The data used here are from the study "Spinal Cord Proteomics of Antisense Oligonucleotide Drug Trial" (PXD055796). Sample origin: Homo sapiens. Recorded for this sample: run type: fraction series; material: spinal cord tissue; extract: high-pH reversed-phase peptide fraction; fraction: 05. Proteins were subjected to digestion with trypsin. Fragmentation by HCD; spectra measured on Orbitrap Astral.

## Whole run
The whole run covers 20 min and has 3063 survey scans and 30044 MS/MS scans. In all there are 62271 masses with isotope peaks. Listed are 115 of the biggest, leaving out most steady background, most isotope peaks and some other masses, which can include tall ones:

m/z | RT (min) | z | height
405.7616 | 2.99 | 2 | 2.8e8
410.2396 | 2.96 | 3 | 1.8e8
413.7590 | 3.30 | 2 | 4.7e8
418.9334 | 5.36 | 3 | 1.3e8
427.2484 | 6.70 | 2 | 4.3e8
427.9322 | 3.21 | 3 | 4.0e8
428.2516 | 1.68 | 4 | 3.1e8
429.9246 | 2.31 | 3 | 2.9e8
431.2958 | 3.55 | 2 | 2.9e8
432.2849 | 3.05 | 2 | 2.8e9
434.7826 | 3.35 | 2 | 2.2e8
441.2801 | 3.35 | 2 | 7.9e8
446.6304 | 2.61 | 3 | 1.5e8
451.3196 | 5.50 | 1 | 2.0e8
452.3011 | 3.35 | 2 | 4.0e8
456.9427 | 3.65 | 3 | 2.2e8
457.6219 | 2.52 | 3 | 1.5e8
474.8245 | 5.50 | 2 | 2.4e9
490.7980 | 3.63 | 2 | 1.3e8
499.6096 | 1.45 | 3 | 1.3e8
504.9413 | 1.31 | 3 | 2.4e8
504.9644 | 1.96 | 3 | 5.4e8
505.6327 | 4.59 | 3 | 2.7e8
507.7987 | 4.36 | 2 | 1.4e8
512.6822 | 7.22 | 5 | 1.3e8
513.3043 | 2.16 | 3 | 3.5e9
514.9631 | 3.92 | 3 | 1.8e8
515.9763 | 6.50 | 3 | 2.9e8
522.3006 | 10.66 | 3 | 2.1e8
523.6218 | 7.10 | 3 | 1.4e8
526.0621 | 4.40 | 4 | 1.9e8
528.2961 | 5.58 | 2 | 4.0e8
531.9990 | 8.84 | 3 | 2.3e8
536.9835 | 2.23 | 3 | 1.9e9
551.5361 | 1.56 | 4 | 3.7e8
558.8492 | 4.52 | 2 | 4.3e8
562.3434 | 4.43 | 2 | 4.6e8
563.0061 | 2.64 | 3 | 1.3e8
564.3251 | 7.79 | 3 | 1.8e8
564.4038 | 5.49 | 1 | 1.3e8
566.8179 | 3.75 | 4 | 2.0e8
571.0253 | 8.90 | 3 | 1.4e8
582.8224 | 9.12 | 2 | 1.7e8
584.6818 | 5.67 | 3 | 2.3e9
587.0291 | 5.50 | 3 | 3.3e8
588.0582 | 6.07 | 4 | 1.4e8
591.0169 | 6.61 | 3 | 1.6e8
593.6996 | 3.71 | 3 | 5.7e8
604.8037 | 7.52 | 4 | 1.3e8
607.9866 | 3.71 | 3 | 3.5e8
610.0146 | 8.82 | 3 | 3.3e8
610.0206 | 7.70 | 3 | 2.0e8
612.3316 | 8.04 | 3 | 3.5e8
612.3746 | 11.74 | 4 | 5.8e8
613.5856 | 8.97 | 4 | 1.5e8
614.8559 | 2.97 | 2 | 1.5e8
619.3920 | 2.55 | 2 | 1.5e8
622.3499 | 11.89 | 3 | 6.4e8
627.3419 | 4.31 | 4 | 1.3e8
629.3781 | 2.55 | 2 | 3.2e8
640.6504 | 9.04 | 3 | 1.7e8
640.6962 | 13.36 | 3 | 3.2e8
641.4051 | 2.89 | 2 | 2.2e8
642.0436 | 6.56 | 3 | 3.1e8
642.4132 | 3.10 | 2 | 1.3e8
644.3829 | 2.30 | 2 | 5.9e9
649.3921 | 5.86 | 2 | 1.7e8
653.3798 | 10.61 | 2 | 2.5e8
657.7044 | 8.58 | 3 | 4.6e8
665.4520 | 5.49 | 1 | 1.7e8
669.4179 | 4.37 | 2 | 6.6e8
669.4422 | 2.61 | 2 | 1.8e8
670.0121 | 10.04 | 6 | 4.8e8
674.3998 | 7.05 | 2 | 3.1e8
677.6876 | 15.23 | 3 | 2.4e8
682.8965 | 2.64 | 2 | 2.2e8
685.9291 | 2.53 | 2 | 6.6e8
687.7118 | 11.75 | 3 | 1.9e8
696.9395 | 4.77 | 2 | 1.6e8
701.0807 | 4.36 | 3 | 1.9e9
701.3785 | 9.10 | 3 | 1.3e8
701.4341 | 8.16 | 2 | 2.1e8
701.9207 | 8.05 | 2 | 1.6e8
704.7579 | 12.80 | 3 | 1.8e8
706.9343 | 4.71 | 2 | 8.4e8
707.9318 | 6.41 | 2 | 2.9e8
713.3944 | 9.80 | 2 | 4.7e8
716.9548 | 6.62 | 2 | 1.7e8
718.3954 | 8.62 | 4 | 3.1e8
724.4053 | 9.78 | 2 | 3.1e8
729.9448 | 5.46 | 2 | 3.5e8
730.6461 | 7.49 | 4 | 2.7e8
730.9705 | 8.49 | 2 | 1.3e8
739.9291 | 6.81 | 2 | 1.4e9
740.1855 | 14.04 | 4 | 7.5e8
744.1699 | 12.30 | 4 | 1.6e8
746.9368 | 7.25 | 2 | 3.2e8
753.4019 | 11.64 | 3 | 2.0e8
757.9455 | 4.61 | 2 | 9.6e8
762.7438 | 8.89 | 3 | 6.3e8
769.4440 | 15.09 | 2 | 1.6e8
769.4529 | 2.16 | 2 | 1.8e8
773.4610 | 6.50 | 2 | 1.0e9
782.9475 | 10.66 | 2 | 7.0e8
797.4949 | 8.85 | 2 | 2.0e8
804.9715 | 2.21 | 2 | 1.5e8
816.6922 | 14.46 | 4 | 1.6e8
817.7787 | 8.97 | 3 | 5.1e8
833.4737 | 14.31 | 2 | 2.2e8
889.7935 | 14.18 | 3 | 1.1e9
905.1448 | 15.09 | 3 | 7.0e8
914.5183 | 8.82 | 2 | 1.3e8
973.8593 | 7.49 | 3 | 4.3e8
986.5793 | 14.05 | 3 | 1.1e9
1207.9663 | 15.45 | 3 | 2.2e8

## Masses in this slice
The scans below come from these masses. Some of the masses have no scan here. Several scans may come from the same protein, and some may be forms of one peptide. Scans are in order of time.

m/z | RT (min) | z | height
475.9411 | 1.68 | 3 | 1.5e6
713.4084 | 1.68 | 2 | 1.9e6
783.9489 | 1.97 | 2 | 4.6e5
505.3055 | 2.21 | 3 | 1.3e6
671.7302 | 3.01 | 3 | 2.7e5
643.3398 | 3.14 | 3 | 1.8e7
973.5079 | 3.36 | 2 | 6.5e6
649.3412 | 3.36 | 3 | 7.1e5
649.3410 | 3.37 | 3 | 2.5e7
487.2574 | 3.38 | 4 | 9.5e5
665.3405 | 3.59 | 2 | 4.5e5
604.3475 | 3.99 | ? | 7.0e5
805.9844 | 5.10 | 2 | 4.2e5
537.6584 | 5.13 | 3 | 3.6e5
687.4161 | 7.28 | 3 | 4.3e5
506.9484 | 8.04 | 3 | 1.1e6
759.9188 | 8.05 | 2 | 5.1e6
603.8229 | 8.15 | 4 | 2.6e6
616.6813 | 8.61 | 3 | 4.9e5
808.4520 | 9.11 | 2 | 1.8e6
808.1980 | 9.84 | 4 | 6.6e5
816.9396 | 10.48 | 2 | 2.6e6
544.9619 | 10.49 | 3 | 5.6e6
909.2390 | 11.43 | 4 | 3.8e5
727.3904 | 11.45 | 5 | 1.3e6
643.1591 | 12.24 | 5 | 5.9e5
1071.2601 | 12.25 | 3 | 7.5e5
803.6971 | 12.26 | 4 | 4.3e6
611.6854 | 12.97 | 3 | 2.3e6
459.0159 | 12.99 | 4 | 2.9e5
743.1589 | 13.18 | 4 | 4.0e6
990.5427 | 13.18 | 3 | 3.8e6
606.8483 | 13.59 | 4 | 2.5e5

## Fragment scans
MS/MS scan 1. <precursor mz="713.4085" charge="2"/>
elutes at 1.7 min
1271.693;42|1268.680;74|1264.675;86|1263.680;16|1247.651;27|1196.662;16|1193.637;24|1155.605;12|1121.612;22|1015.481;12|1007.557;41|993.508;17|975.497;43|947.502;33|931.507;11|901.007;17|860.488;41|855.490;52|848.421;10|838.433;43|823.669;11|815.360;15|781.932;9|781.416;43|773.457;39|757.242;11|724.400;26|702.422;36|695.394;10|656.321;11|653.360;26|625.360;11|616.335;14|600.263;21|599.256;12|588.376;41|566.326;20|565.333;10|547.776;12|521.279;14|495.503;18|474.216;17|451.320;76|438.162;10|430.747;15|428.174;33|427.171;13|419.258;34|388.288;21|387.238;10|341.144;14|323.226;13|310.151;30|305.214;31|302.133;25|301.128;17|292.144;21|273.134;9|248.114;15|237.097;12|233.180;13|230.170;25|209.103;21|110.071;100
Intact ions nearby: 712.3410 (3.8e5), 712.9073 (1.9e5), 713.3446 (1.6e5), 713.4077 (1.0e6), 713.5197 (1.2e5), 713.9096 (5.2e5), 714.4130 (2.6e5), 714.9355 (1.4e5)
Peak assignments: imm(H) at 110.071; cleaved tag at 305.214; y5^2+ at 387.238; b1 at 419.258; y6^2+ at 430.747; y1 at 451.320; b2 at 566.326; y2 at 588.376; a3 at 625.360; b3 at 653.360; y4 at 702.422; b4 at 724.400; y5 at 773.457; b5 at 781.416; b6 at 838.433; y6 at 860.488; a7 at 947.502; b7 at 975.497; y7 at 1007.557
Possible peptides: {"(tmtpro)-NFSAGGHK(tmtpro)": "confident"}
From: Non-selective voltage-gated ion channel VDAC3 (VDAC3, Q9Y277)

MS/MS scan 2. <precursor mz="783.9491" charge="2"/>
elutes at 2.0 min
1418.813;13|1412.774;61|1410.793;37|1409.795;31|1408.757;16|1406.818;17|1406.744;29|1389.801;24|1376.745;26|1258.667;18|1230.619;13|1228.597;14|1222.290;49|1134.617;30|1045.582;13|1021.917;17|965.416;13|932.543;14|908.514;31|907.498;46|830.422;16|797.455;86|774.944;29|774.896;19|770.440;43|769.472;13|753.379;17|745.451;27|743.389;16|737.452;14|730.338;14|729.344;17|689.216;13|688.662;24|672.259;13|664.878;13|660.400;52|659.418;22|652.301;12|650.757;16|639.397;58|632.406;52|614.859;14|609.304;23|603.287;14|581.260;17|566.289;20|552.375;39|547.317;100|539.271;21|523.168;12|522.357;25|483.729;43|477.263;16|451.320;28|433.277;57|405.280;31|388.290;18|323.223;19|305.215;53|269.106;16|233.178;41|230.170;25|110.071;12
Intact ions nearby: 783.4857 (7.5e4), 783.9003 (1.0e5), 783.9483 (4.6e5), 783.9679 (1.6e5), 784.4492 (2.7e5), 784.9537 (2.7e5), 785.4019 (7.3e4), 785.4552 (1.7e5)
Peak assignments: imm(H) at 110.071; cleaved tag at 305.215; a2 at 405.280; b2 at 433.277; y1 at 451.320; b3 at 547.317; y2 at 552.375; a4 at 632.406; y3 at 639.397; b4 at 660.400; y4 at 770.440; parent-H2O^2+ at 774.944; b5 at 797.455; y5 at 907.498; y7 at 1134.617
Possible peptides: {"(tmtpro)-GANIHMSTK(tmtpro)": "confident"}
From: Ankyrin-2 (ANK2, Q01484)

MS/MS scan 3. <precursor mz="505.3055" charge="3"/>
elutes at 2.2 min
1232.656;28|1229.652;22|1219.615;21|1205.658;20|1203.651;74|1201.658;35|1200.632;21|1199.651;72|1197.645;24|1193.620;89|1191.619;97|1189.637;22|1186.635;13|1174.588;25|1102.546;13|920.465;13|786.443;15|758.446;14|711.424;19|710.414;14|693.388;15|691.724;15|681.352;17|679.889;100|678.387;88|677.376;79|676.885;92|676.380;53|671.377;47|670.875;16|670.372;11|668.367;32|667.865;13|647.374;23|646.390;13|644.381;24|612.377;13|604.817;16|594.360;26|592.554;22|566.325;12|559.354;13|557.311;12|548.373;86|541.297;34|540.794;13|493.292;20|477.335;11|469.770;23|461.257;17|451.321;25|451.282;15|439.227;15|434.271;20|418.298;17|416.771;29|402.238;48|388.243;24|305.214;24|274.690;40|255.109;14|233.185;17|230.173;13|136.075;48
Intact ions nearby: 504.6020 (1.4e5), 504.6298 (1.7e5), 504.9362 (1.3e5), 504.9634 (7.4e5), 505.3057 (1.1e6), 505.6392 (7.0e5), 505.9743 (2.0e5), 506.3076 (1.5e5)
Peak assignments: imm(Y) at 136.075; y2^2+ at 274.690; cleaved tag at 305.214; b4^2+ at 402.238; b1 at 418.298; y4^2+ at 434.271; y1 at 451.321; y2 at 548.373; b3 at 647.374; b4-NH3 at 786.443
Possible peptides: {"(tmtpro)-LNDRYPK(tmtpro)": "confident"}
From: Tubulin gamma-2 chain (TUBG2, Q9NRH3) (or a close relative)

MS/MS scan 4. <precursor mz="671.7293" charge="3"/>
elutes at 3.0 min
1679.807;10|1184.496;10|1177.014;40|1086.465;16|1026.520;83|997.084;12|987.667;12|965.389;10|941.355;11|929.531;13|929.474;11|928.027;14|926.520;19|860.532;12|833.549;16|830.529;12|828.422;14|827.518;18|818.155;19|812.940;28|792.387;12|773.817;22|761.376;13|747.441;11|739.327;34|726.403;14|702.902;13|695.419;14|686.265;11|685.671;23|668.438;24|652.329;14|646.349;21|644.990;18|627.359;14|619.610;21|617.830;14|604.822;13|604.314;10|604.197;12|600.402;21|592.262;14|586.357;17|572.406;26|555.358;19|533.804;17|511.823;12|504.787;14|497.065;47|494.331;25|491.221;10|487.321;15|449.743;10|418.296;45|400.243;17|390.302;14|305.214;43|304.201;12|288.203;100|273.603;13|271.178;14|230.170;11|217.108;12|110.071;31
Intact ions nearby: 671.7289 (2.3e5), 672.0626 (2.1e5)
Peak assignments: imm(H) at 110.071; y2-NH3 at 271.178; y2 at 288.203; cleaved tag at 305.214; a1 at 390.302; b1 at 418.296; b3^2+ at 494.331; b2 at 555.358; y6 at 646.349; b9-H2O^2+ at 747.441; y7 at 761.376; y9 at 929.474; b3 at 987.667; y10 at 1026.520
Possible peptides: {"(tmtpro)-LHK(tmtpro)PPADSGVDLR": "confident"}
From: Monocarboxylate transporter 4 (SLC16A3, O15427)

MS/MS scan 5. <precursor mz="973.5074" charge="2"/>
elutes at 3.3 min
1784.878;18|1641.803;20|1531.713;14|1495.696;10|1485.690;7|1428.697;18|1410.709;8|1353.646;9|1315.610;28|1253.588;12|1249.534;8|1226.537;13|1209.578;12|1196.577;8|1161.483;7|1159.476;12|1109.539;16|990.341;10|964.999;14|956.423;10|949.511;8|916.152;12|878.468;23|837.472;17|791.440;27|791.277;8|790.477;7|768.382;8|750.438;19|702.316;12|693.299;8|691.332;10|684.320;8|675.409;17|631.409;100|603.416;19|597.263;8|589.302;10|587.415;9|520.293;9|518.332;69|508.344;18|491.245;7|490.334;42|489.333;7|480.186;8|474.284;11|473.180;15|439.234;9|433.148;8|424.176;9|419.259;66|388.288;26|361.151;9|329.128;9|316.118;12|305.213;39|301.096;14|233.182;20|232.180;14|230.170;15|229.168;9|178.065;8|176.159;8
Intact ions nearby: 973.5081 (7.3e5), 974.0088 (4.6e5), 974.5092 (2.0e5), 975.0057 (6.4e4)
Peak assignments: cleaved tag at 305.213; LC(cam)S internal at 361.151; b1 at 419.259; C(cam)SGQ internal at 433.148; a2 at 490.334; y2 at 508.344; b2 at 518.332; a3 at 603.416; b3 at 631.409; y4-H2O at 675.409; y5 at 750.438; b4 at 791.440; y6 at 837.472; b5 at 878.468; b6 at 949.511; parent-NH3^2+ at 964.999; b7 at 1109.539; b8 at 1196.577; b9 at 1253.588; y10 at 1315.610; y11 at 1428.697; b12 at 1495.696
Possible peptides: {"(tmtpro)-NVLC(cam)SAC(cam)SGQGGK(tmtpro)": "confident"}
From: DnaJ homolog subfamily A member 2 (DNAJA2, O60884)

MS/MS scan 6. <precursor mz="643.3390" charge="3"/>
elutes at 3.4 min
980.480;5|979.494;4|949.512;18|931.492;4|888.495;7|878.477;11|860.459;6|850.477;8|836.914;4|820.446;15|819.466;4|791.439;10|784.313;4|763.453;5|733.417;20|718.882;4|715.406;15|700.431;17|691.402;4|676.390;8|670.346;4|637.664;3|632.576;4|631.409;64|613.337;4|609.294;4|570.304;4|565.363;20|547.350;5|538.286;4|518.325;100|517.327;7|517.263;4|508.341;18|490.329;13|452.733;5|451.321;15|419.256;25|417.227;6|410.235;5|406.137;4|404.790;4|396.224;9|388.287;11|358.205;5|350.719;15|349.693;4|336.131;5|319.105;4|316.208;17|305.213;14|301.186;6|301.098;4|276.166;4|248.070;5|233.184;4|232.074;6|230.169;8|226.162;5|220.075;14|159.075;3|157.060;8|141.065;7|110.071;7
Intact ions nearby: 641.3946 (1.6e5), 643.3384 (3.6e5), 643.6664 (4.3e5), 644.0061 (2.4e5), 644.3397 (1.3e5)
Against scan 5, the neutral mass is about 18.01 Da lighter. Shared peaks include that scan's b1, b2, b3, b4, b5, b6 and y2. Moved by the same mass: scan 5's y6 to 819.466.
Peak assignments: SA-H2O internal at 141.065; SA internal at 159.075; C(cam)S-CO internal at 220.075; y1^2+ at 226.162; AC(cam) internal at 232.074; C(cam)S internal at 248.070; AC(cam)S(-h2o) internal at 301.098; cleaved tag at 305.213; C(cam)SA internal at 319.105; y6^2+ at 410.235; b1 at 419.256; y1 at 451.321; a2 at 490.329; y2 at 508.341; b2 at 518.325; y3-H2O at 547.350; y3 at 565.363; b3 at 631.409; parent-NH3^3+ at 637.664; y4-NH3 at 676.390; y5-NH3 at 733.417; b4 at 791.439; y6 at 819.466; a5 at 850.477; b5-H2O at 860.459; b5 at 878.477; b6-H2O at 931.492; b6 at 949.512; y7 at 979.494
Possible peptides: {"(tmtpro)-NVLC(cam)SAC(cam)S(-h2o)GQGGK(tmtpro)": "probable"}
From: DnaJ homolog subfamily A member 2 (DNAJA2, O60884)

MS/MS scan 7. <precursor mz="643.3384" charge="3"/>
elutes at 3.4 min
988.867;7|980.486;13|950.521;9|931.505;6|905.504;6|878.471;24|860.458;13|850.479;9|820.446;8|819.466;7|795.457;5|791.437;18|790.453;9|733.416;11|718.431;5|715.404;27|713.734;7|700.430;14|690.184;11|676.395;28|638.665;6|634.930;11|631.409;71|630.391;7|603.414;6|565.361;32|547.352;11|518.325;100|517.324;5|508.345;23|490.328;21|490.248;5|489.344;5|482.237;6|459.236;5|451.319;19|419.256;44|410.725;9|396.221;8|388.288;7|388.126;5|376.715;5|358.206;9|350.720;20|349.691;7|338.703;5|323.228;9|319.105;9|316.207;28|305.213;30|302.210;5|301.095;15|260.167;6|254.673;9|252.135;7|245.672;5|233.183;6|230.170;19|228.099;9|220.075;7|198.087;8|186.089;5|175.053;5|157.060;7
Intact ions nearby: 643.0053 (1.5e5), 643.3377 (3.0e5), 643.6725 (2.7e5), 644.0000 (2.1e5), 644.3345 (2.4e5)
The same precursor as scan 6 and at about the same time. Recurring here: that scan's b2, b3, b4, b5, y1, y2, y3 and y6.
Peak assignments: GQ internal at 186.089; y2^2+ at 254.673; AC(cam)S(-h2o) internal at 301.095; cleaved tag at 305.213; C(cam)SA internal at 319.105; y4-NH3^2+ at 338.703; SAC(cam)S(-h2o) internal at 388.126; b1 at 419.256; y1 at 451.319; y7^2+ at 490.248; a2 at 490.328; y2 at 508.345; b2 at 518.325; y3-H2O at 547.352; y3 at 565.361; a3 at 603.414; b3 at 631.409; y4-NH3 at 676.395; y5-NH3 at 733.416; b4 at 791.437; y6 at 819.466; a5 at 850.479; b5-H2O at 860.458; b5 at 878.471; b6-H2O at 931.505
Possible peptides: {"(tmtpro)-NVLC(cam)SAC(cam)S(-h2o)GQGGK(tmtpro)": "probable"}
From: DnaJ homolog subfamily A member 2 (DNAJA2, O60884)

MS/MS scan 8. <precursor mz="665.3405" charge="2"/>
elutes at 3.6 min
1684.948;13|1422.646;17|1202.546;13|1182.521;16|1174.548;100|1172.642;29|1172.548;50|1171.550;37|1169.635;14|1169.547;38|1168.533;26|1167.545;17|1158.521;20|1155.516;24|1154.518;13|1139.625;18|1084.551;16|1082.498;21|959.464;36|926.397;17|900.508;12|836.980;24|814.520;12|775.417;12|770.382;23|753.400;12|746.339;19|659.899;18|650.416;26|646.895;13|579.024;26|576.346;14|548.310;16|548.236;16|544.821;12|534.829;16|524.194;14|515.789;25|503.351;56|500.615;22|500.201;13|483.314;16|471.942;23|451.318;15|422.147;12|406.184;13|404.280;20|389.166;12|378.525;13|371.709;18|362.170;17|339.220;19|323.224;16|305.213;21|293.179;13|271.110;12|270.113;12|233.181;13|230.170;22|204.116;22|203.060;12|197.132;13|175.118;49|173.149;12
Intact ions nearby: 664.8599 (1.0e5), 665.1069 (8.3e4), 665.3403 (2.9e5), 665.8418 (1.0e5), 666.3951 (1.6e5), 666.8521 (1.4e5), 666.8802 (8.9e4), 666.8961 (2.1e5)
Peak assignments: y1 at 175.118; cleaved tag at 305.213; b1 at 404.280; y3 at 406.184; b2 at 503.351; b3 at 650.416; y7 at 926.397
Possible peptides: {"(tmtpro)-VVFNC(cam)AC(cam)R": "probable"}
From: Signal-induced proliferation-associated protein 1 (SIPA1, Q96FS4)

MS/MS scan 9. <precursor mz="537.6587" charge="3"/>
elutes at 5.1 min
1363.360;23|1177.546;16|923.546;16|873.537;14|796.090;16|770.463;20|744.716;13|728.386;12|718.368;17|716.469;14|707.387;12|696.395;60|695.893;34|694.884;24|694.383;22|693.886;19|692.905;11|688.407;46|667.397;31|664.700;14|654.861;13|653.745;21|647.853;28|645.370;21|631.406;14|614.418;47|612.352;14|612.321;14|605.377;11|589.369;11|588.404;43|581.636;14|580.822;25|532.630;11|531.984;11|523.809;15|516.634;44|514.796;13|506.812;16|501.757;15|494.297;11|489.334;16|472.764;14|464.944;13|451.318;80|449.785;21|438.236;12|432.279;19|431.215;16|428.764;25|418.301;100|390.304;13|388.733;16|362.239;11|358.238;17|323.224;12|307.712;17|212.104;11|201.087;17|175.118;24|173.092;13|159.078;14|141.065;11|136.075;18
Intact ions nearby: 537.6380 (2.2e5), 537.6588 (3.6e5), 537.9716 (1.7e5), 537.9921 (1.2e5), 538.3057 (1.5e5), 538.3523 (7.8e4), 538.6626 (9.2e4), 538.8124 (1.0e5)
Peak assignments: a1 at 390.304; b1 at 418.301; y1 at 451.318; parent-NH3^3+ at 531.984; b3 at 614.418; y3 at 667.397; b6 at 873.537
Possible peptides: {"(tmtpro)-LPVTGTAESK(tmtpro)": "confident"}
From: Ankyrin-2 (ANK2, Q01484)

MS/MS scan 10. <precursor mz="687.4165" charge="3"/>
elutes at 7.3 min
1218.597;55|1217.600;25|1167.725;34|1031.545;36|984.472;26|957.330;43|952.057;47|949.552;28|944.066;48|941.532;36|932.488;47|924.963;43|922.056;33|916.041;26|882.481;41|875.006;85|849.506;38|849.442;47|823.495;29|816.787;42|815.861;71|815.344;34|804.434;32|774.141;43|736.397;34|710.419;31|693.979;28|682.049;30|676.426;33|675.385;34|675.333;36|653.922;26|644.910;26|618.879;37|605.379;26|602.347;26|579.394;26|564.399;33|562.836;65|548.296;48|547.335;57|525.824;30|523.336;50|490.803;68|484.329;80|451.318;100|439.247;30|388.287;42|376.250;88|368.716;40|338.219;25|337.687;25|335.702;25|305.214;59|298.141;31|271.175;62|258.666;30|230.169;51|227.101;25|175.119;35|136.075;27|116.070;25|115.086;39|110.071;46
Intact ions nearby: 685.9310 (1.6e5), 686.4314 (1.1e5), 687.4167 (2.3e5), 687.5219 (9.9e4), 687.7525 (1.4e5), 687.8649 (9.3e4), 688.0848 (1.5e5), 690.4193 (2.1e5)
Peak assignments: y1 at 175.119; y2-NH3 at 271.175; cleaved tag at 305.214; y4 at 484.329; b4^2+ at 490.803; b6^2+ at 562.836; y6 at 710.419; y7 at 823.495
Possible peptides: {"(tmtpro)-K(tmtpro)GADSGLLPEPVIR": "probable"}
From: Ankyrin-2 (ANK2, Q01484)

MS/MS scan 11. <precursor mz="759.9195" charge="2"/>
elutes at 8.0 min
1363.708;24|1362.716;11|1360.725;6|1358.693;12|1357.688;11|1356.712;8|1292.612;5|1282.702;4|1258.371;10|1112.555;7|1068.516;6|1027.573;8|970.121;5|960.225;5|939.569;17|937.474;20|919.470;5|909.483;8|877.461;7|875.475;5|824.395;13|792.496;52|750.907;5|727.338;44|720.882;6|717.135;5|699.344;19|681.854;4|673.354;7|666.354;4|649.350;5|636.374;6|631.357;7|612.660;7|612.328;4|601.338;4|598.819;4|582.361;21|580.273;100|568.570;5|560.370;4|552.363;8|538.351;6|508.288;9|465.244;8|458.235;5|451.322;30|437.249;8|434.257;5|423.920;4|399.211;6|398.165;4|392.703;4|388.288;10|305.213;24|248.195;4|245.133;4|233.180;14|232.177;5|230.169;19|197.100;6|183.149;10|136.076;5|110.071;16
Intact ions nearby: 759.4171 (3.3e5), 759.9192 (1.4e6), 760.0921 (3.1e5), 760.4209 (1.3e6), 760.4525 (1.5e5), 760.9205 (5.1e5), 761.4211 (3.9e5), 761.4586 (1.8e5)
Peak assignments: IM internal at 245.133; cleaved tag at 305.213; a1 at 437.249; y1 at 451.322; b1 at 465.244; b2 at 580.273; y2 at 582.361; a3 at 699.344; b3 at 727.338; parent-H2O^2+ at 750.907; y4 at 792.496; b4 at 824.395; a5 at 909.483; b5-H2O at 919.470; b5 at 937.474; y5 at 939.569; b6 at 1068.516
Possible peptides: {"(tmtpro)-C(cam)DFPIMK(tmtpro)": "confident"}
From: Lactoylglutathione lyase (GLO1, Q04760)

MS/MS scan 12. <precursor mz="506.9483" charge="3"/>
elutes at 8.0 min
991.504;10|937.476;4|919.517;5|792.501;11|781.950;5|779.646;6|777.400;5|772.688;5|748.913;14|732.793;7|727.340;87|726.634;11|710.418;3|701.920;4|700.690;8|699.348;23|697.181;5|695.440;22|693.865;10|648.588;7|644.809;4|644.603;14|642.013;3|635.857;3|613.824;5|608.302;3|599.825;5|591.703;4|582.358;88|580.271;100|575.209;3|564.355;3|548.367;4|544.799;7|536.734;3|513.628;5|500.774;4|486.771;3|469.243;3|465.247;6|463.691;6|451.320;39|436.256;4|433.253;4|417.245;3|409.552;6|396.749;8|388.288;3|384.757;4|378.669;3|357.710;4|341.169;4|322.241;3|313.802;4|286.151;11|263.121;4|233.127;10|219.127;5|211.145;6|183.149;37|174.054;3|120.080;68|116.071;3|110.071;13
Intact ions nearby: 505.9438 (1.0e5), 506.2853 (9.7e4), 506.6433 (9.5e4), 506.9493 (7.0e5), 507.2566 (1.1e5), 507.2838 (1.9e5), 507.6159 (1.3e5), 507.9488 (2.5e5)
The same neutral mass as scan 11, at another charge and at about the same time. Recurring here: scan 11's b1, b2, b3, b5, y1, y2 and y4.
Peak assignments: imm(F) at 120.080; PI-CO internal at 183.149; PI internal at 211.145; y4^2+ at 396.749; y1 at 451.320; b1 at 465.247; b2 at 580.271; y2 at 582.358; y3 at 695.440; a3 at 699.348; b3 at 727.340; y4 at 792.501; b5 at 937.476
Possible peptides: {"(tmtpro)-C(cam)DFPIMK(tmtpro)": "confident"}
From: Lactoylglutathione lyase (GLO1, Q04760)

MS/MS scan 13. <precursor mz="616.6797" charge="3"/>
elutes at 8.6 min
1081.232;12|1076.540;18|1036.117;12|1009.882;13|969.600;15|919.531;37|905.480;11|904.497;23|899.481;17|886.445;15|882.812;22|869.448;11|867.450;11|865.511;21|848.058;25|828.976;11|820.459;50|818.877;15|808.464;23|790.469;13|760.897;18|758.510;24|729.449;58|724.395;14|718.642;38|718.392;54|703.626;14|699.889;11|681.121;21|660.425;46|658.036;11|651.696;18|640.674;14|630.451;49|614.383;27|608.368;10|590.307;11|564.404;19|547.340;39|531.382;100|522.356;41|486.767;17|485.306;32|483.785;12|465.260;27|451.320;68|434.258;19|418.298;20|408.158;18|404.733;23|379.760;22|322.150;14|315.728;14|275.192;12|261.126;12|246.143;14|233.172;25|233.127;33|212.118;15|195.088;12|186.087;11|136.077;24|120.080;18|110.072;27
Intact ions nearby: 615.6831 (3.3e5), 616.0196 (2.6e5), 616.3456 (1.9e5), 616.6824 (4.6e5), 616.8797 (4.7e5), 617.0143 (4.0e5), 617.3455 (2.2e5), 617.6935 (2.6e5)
Peak assignments: imm(Y) at 136.077; PYM(ox) internal at 408.158; b1 at 434.258; y1 at 451.320; y5^2+ at 465.260; y2 at 522.356; b2 at 547.340; b3 at 660.425; b4 at 820.459; y5-CH4SO at 865.511; b5 at 919.531
Possible peptides: {"(tmtpro)-EIIC(cam)VPYM(ox)AK(tmtpro)": "probable", "(tmtpro)-ELIC(cam)VPYM(ox)AK(tmtpro)": "unlikely"}
I/L variants: identical fragment masses.
From: Ankyrin-2 (ANK2, Q01484) (or a close relative)

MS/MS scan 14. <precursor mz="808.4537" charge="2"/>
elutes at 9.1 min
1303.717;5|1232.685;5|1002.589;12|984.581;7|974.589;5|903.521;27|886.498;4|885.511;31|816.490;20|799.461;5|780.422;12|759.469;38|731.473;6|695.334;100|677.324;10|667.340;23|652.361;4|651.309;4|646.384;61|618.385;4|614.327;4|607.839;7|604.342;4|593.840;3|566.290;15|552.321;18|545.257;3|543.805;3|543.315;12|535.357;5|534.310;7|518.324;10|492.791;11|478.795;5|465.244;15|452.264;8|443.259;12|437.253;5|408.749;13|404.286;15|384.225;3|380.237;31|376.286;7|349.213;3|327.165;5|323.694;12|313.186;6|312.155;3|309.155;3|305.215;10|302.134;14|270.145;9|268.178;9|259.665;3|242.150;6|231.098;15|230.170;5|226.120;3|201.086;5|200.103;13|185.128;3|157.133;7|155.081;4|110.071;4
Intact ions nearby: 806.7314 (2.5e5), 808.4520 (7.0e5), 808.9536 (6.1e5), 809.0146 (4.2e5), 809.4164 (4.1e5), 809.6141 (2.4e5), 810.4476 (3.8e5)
Peak assignments: no ion series assigned
Possible peptides: no confident match

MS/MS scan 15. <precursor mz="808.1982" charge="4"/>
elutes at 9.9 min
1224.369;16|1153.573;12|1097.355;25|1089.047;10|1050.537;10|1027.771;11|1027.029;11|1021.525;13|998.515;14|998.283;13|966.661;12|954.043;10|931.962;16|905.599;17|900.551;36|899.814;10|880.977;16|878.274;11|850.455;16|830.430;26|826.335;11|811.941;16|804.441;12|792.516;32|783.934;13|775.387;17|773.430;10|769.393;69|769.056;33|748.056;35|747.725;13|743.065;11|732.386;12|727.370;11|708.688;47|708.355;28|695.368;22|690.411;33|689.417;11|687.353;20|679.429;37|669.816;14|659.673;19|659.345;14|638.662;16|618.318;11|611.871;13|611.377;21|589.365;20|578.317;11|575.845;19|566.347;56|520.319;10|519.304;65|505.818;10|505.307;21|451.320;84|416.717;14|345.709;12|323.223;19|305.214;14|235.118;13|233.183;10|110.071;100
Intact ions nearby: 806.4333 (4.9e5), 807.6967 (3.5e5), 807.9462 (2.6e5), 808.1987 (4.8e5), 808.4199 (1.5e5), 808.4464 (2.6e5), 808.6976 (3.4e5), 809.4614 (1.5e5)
Peak assignments: imm(H) at 110.071; cleaved tag at 305.214; y1 at 451.320; b7^2+ at 519.304; y2 at 566.347; b8^2+ at 575.845; b3 at 589.365; b9^2+ at 611.377; b16^3+ at 659.345; b16^3+ isotope at 659.673; y3 at 679.429; b4 at 690.411; b17^3+ at 708.355; b17^3+ isotope at 708.688; y4 at 792.516; b13^2+ at 811.941; b21^3+ at 850.455; b6 at 900.551; y5 at 905.599; b19-NH3^2+ at 1153.573
Possible peptides: {"(tmtpro)-QGVTPLHLASQEGHTDM(ox)VTLLLDK(tmtpro) via the M+2 peak": "probable"}
From: Ankyrin-2 (ANK2, Q01484)

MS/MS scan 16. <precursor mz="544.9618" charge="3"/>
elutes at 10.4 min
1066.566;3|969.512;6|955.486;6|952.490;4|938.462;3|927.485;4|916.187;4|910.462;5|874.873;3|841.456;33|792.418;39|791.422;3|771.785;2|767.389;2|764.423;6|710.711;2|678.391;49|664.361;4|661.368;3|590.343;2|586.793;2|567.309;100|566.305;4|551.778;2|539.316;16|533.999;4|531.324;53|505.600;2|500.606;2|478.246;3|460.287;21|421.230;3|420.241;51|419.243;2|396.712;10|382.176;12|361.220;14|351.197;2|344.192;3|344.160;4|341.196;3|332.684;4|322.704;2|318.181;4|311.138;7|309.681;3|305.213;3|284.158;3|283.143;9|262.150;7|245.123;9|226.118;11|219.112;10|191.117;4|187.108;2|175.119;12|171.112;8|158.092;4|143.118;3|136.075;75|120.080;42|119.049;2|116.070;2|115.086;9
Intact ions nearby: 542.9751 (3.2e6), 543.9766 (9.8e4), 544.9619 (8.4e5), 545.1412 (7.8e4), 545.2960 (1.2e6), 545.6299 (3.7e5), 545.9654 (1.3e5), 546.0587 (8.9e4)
Peak assignments: imm(F) at 120.080; imm(Y) at 136.075; AV-CO internal at 143.118; y1-NH3 at 158.092; AV internal at 171.112; y1 at 175.119; VS internal at 187.108; FA-CO internal at 191.117; FA internal at 219.112; PQ internal at 226.118; y2-NH3 at 245.123; y2 at 262.150; YF-CO internal at 283.143; cleaved tag at 305.213; YF internal at 311.138; FAV internal at 318.181; y3-NH3 at 344.192; y3 at 361.220; YFA internal at 382.176; b1 at 420.241; y7^2+ at 421.230; y4 at 460.287; y5 at 531.324; a2 at 539.316; b2 at 567.309; y6-NH3 at 661.368; b3 at 664.361; y6 at 678.391; a4 at 764.423; b4 at 792.418; y7 at 841.456; a5 at 927.485; b5-NH3 at 938.462; y8-NH3 at 952.490; b5 at 955.486; y8 at 969.512; y9 at 1066.566
Possible peptides: {"(tmtpro)-DFPQYFAVVSR": "confident"}
From: Ankyrin-2 (ANK2, Q01484) (or a close relative)

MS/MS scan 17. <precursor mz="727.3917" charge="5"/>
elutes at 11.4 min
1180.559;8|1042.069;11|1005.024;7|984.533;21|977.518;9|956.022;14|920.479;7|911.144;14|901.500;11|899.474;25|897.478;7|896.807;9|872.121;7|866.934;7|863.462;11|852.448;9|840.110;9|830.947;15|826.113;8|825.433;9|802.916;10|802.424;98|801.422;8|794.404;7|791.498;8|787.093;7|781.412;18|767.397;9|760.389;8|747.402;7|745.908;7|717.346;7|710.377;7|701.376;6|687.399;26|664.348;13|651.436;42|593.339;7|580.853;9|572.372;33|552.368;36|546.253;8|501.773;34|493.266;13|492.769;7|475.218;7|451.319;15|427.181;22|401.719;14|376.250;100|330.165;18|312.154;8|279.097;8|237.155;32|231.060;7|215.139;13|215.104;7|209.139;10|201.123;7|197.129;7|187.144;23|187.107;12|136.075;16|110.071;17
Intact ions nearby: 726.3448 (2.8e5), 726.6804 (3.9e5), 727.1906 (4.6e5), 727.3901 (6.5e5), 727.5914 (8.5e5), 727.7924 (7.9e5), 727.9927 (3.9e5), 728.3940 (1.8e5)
Peak assignments: imm(H) at 110.071; imm(Y) at 136.075; VD-CO internal at 187.107; TL-CO internal at 187.144; PV internal at 197.129; VT internal at 201.123; VD internal at 215.104; TL internal at 215.139; DD internal at 231.060; DY internal at 279.097; PVD internal at 312.154; TLD internal at 330.165; b1 at 376.250; PVDD internal at 427.181; y1 at 451.319; y2 at 552.368; b3 at 572.372; y3 at 651.436; b4 at 687.399; b5 at 802.424; b6 at 901.500; y13^2+ at 920.479; b7-H2O at 984.533
Possible peptides: {"(tmtpro)-APVDDVTLDYLTALHVAAHC(cam)GHYRVTK(tmtpro) via the M+2 peak": "probable"}
From: Ankyrin-2 (ANK2, Q01484)

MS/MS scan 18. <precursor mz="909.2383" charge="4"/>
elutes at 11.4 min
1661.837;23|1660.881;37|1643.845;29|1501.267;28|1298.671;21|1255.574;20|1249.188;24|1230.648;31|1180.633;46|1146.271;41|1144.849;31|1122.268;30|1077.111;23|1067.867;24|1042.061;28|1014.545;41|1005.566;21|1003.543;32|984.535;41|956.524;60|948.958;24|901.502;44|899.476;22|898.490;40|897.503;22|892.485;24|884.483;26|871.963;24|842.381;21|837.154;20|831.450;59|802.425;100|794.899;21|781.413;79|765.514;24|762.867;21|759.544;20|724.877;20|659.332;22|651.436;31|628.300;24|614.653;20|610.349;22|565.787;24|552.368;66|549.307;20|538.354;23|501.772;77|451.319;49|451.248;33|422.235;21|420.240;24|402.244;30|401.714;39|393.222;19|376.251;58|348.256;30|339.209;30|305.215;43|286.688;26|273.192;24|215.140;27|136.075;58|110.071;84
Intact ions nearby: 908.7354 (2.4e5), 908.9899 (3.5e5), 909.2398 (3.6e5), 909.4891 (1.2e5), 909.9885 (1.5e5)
Peak assignments: imm(H) at 110.071; imm(Y) at 136.075; cleaved tag at 305.215; a1 at 348.256; b1 at 376.251; y1 at 451.319; y2 at 552.368; y3 at 651.436; b5 at 802.425; b6 at 901.502; b7-H2O at 984.535; y15-H2O^2+ at 1003.543; b16^2+ at 1014.545; b9 at 1230.648; b13-H2O at 1660.881
Possible peptides: {"(tmtpro)-APVDDVTLDYLTALHVAAHC(cam)GHYRVTK(tmtpro) via the M+3 peak": "probable"}
From: Ankyrin-2 (ANK2, Q01484)

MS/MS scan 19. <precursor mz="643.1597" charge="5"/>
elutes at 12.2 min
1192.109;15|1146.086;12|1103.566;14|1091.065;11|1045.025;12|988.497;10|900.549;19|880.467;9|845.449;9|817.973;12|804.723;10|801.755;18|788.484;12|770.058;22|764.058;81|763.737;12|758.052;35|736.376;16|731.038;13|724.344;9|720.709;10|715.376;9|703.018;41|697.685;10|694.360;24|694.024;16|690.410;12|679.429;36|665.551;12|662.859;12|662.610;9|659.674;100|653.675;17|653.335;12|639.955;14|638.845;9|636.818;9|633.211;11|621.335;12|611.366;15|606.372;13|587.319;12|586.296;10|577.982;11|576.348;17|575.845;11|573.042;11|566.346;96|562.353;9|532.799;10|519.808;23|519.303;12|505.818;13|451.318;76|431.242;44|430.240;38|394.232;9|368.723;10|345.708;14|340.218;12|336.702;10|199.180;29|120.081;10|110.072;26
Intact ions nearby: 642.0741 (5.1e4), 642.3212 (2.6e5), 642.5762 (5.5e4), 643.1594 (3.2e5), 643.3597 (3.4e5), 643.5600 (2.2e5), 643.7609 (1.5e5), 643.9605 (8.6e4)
Peak assignments: imm(H) at 110.072; y3^2+ at 340.218; y1 at 451.318; b7^2+ at 519.303; y2 at 566.346; b8^2+ at 575.845; b14^3+ at 587.319; b9^2+ at 611.366; y3 at 679.429; b4 at 690.410; b17^3+ at 703.018; b14^2+ at 880.467; b6 at 900.549; b16^2+ at 988.497; b17-H2O^2+ at 1045.025; b18^2+ at 1103.566
Possible peptides: {"(tmtpro)-QGVTPLHLASQEGHTDMVTLLLDK(tmtpro)": "confident"}
From: Ankyrin-2 (ANK2, Q01484)

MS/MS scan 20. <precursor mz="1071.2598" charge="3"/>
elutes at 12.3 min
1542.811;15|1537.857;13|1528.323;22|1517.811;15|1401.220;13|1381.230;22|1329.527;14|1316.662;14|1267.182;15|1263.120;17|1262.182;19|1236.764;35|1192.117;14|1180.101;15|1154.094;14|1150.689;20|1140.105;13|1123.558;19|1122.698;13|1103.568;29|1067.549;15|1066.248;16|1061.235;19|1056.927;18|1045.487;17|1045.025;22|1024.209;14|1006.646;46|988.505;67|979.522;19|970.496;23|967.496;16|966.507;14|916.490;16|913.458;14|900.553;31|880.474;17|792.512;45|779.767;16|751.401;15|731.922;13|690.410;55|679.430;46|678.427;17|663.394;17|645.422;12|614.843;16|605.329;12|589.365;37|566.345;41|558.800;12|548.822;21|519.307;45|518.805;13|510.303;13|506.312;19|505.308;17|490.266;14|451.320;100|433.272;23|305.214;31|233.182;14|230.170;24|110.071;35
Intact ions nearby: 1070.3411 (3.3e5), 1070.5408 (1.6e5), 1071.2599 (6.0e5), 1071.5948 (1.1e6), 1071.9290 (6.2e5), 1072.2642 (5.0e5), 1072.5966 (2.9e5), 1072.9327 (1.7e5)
The same neutral mass as scan 19, at another charge and at about the same time. Recurring here: scan 19's b6, b7^2+, b14^2+, b16^2+, b18^2+, y1, y2 and y3.
Peak assignments: imm(H) at 110.071; cleaved tag at 305.214; b1 at 433.272; y1 at 451.320; b7-H2O^2+ at 510.303; b7^2+ at 519.307; y2 at 566.345; b3 at 589.365; y3 at 679.430; b4 at 690.410; y4 at 792.512; b14^2+ at 880.474; b6 at 900.553; b16^2+ at 988.505; y6 at 1006.646; b17-H2O^2+ at 1045.025; b18^2+ at 1103.568; a8 at 1122.698; b8 at 1150.689; b19^2+ at 1154.094; y8 at 1236.764; b21^2+ at 1267.182; b23^2+ at 1381.230
Possible peptides: {"(tmtpro)-QGVTPLHLASQEGHTDMVTLLLDK(tmtpro)": "confident"}
From: Ankyrin-2 (ANK2, Q01484)

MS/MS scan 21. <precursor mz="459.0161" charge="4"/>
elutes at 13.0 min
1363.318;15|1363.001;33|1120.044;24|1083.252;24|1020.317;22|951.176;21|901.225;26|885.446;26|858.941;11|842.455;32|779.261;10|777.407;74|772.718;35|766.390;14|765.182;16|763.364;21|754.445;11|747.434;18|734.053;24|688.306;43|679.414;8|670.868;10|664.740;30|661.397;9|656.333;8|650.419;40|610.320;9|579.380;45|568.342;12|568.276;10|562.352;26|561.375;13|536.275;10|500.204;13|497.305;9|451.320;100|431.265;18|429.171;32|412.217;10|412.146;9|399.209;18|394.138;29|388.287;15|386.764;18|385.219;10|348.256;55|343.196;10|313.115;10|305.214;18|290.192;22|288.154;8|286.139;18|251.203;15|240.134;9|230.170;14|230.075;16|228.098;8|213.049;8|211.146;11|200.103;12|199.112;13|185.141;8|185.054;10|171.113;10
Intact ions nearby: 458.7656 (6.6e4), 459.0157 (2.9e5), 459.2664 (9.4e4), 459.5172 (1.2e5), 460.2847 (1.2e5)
Peak assignments: GAA internal at 200.103; b2-NH3 at 213.049; b2 at 230.075; SSI internal at 288.154; y2^2+ at 290.192; cleaved tag at 305.214; b5-NH3 at 412.146; b5 at 429.171; y1 at 451.320; y2-NH3 at 562.352; y2 at 579.380; y3 at 650.419
Possible peptides: {"NDGAAILAAVSSIAQK(tmtpro)": "probable"}
From: NADH-ubiquinone oxidoreductase 75 kDa subunit, mitochondrial (NDUFS1, P28331)

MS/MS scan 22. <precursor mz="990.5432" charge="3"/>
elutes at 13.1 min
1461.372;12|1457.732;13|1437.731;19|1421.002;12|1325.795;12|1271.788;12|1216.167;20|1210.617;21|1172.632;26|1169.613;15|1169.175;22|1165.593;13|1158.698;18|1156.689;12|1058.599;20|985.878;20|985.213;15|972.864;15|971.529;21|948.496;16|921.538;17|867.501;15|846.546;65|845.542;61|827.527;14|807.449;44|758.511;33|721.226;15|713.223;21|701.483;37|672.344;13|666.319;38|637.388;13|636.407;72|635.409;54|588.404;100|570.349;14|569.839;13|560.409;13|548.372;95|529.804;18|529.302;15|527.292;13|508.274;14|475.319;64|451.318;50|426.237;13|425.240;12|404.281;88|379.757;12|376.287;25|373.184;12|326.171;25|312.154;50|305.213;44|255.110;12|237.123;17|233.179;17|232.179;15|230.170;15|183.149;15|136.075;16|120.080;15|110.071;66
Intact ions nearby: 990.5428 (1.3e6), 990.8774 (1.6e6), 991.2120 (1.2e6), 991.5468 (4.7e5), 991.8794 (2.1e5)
Peak assignments: imm(H) at 110.071; imm(Y) at 136.075; cleaved tag at 305.213; PVD internal at 312.154; a1 at 376.287; b1 at 404.281; PVDL internal at 425.240; y1 at 451.318; b2 at 475.319; y7^2+ at 529.302; y7^2+ isotope at 529.804; y2 at 548.372; a3 at 560.409; b3 at 588.404; y3 at 635.409; b4 at 701.483; b5 at 758.511; y5 at 807.449; b6-H2O at 827.527; b6 at 845.542; b6 isotope at 846.546; b9 at 1156.689; y8 at 1172.632
Possible peptides: {"(tmtpro)-VALIGSPVDLTYTYDHLGDSPK(tmtpro)": "confident"}
From: NADH-ubiquinone oxidoreductase 75 kDa subunit, mitochondrial (NDUFS1, P28331)

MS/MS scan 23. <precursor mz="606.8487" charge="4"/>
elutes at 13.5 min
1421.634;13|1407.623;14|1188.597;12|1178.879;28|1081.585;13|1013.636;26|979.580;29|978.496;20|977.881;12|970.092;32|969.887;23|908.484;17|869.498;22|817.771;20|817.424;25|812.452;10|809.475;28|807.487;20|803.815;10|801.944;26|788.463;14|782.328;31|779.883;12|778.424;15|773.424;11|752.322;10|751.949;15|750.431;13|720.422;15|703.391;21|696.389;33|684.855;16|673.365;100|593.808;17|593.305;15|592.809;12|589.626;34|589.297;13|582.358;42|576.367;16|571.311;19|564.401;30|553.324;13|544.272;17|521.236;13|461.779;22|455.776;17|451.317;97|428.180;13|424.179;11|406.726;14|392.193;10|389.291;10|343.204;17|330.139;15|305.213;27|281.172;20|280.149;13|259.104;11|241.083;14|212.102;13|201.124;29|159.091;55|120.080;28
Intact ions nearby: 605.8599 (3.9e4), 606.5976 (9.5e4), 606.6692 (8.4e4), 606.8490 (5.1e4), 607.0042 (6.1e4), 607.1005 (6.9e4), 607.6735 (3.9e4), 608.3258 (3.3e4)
Peak assignments: cleaved tag at 305.213; y1 at 451.317; y2 at 564.401; y10^2+ at 673.365; b3 at 696.389; y4 at 807.487; b4 at 809.475; b6 at 979.580
Possible peptides: {"(tmtpro)-LYDILGVPPGASENELK(tmtpro) via the M+1 peak": "probable"}
From: DnaJ homolog subfamily A member 2 (DNAJA2, O60884)

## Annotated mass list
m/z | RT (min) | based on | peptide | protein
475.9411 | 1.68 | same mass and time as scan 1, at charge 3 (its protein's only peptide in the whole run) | (tmtpro)-NFSAGGHK(tmtpro) | VDAC3 (rests on one peptide)
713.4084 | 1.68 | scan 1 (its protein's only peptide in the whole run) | (tmtpro)-NFSAGGHK(tmtpro) | VDAC3 (rests on one peptide)
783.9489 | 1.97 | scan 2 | (tmtpro)-GANIHMSTK(tmtpro) | ANK2
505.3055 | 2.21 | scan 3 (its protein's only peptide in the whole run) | (tmtpro)-LNDRYPK(tmtpro) | TUBG2 (or a close relative) (rests on one peptide)
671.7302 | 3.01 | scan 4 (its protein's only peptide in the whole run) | (tmtpro)-LHK(tmtpro)PPADSGVDLR | SLC16A3 (rests on one peptide)
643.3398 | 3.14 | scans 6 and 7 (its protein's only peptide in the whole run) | (tmtpro)-NVLC(cam)SAC(cam)S(-h2o)GQGGK(tmtpro) | DNAJA2 (rests on one peptide)
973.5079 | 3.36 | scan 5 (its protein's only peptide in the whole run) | (tmtpro)-NVLC(cam)SAC(cam)SGQGGK(tmtpro) | DNAJA2 (rests on one peptide)
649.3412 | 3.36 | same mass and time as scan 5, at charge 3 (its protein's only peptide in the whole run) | (tmtpro)-NVLC(cam)SAC(cam)SGQGGK(tmtpro) | DNAJA2 (rests on one peptide)
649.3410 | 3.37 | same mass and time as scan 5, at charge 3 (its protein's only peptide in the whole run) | (tmtpro)-NVLC(cam)SAC(cam)SGQGGK(tmtpro) | DNAJA2 (rests on one peptide)
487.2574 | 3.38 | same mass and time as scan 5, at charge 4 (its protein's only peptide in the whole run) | (tmtpro)-NVLC(cam)SAC(cam)SGQGGK(tmtpro) | DNAJA2 (rests on one peptide)
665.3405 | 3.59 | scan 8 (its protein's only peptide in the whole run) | (tmtpro)-VVFNC(cam)AC(cam)R | SIPA1 (rests on one peptide)
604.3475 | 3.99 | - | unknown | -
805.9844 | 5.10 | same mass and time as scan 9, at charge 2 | (tmtpro)-LPVTGTAESK(tmtpro) | ANK2
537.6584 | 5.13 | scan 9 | (tmtpro)-LPVTGTAESK(tmtpro) | ANK2
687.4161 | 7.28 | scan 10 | (tmtpro)-K(tmtpro)GADSGLLPEPVIR | ANK2
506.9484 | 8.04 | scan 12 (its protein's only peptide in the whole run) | (tmtpro)-C(cam)DFPIMK(tmtpro) | GLO1 (rests on one peptide)
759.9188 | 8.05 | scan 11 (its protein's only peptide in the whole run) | (tmtpro)-C(cam)DFPIMK(tmtpro) | GLO1 (rests on one peptide)
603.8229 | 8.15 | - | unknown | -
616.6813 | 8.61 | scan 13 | (tmtpro)-EIIC(cam)VPYM(ox)AK(tmtpro) | ANK2 (or a close relative)
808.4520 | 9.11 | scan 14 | unknown | -
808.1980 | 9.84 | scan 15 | (tmtpro)-QGVTPLHLASQEGHTDM(ox)VTLLLDK(tmtpro) via the M+2 peak | ANK2
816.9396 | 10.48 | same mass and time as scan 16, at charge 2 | (tmtpro)-DFPQYFAVVSR | ANK2 (or a close relative)
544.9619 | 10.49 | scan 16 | (tmtpro)-DFPQYFAVVSR | ANK2 (or a close relative)
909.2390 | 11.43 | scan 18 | (tmtpro)-APVDDVTLDYLTALHVAAHC(cam)GHYRVTK(tmtpro) via the M+3 peak | ANK2
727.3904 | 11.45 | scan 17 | (tmtpro)-APVDDVTLDYLTALHVAAHC(cam)GHYRVTK(tmtpro) via the M+2 peak | ANK2
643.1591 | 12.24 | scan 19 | (tmtpro)-QGVTPLHLASQEGHTDMVTLLLDK(tmtpro) | ANK2
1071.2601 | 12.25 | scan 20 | (tmtpro)-QGVTPLHLASQEGHTDMVTLLLDK(tmtpro) | ANK2
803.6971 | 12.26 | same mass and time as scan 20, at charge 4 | (tmtpro)-QGVTPLHLASQEGHTDMVTLLLDK(tmtpro) | ANK2
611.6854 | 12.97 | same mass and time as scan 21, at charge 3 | NDGAAILAAVSSIAQK(tmtpro) | NDUFS1
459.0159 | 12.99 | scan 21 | NDGAAILAAVSSIAQK(tmtpro) | NDUFS1
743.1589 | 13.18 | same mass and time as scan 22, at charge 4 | (tmtpro)-VALIGSPVDLTYTYDHLGDSPK(tmtpro) | NDUFS1
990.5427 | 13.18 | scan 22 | (tmtpro)-VALIGSPVDLTYTYDHLGDSPK(tmtpro) | NDUFS1
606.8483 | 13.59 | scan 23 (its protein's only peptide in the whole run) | (tmtpro)-LYDILGVPPGASENELK(tmtpro) via the M+1 peak | DNAJA2 (rests on one peptide)

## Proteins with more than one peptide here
- Scans 2, 9, 10, 13, 15, 16, 17, 18, 19 and 20: 7 peptides of Ankyrin-2 (ANK2, Q01484). These scans cover residues 356-382, 661-693, 1146-1156, 1320-1329, 2056-2065 and 2675-2688 of its 3957 residues. 2 of the peptides could also come from a close relative.
- Scans 5, 6, 7 and 23: 2 peptides of DnaJ homolog subfamily A member 2 (DNAJA2, O60884). These scans cover residues 9-25 and 140-152 of its 412 residues.
- Scans 21 and 22: 2 peptides of NADH-ubiquinone oxidoreductase 75 kDa subunit, mitochondrial (NDUFS1, P28331). These scans cover residues 429-450 and 484-499 of its 727 residues.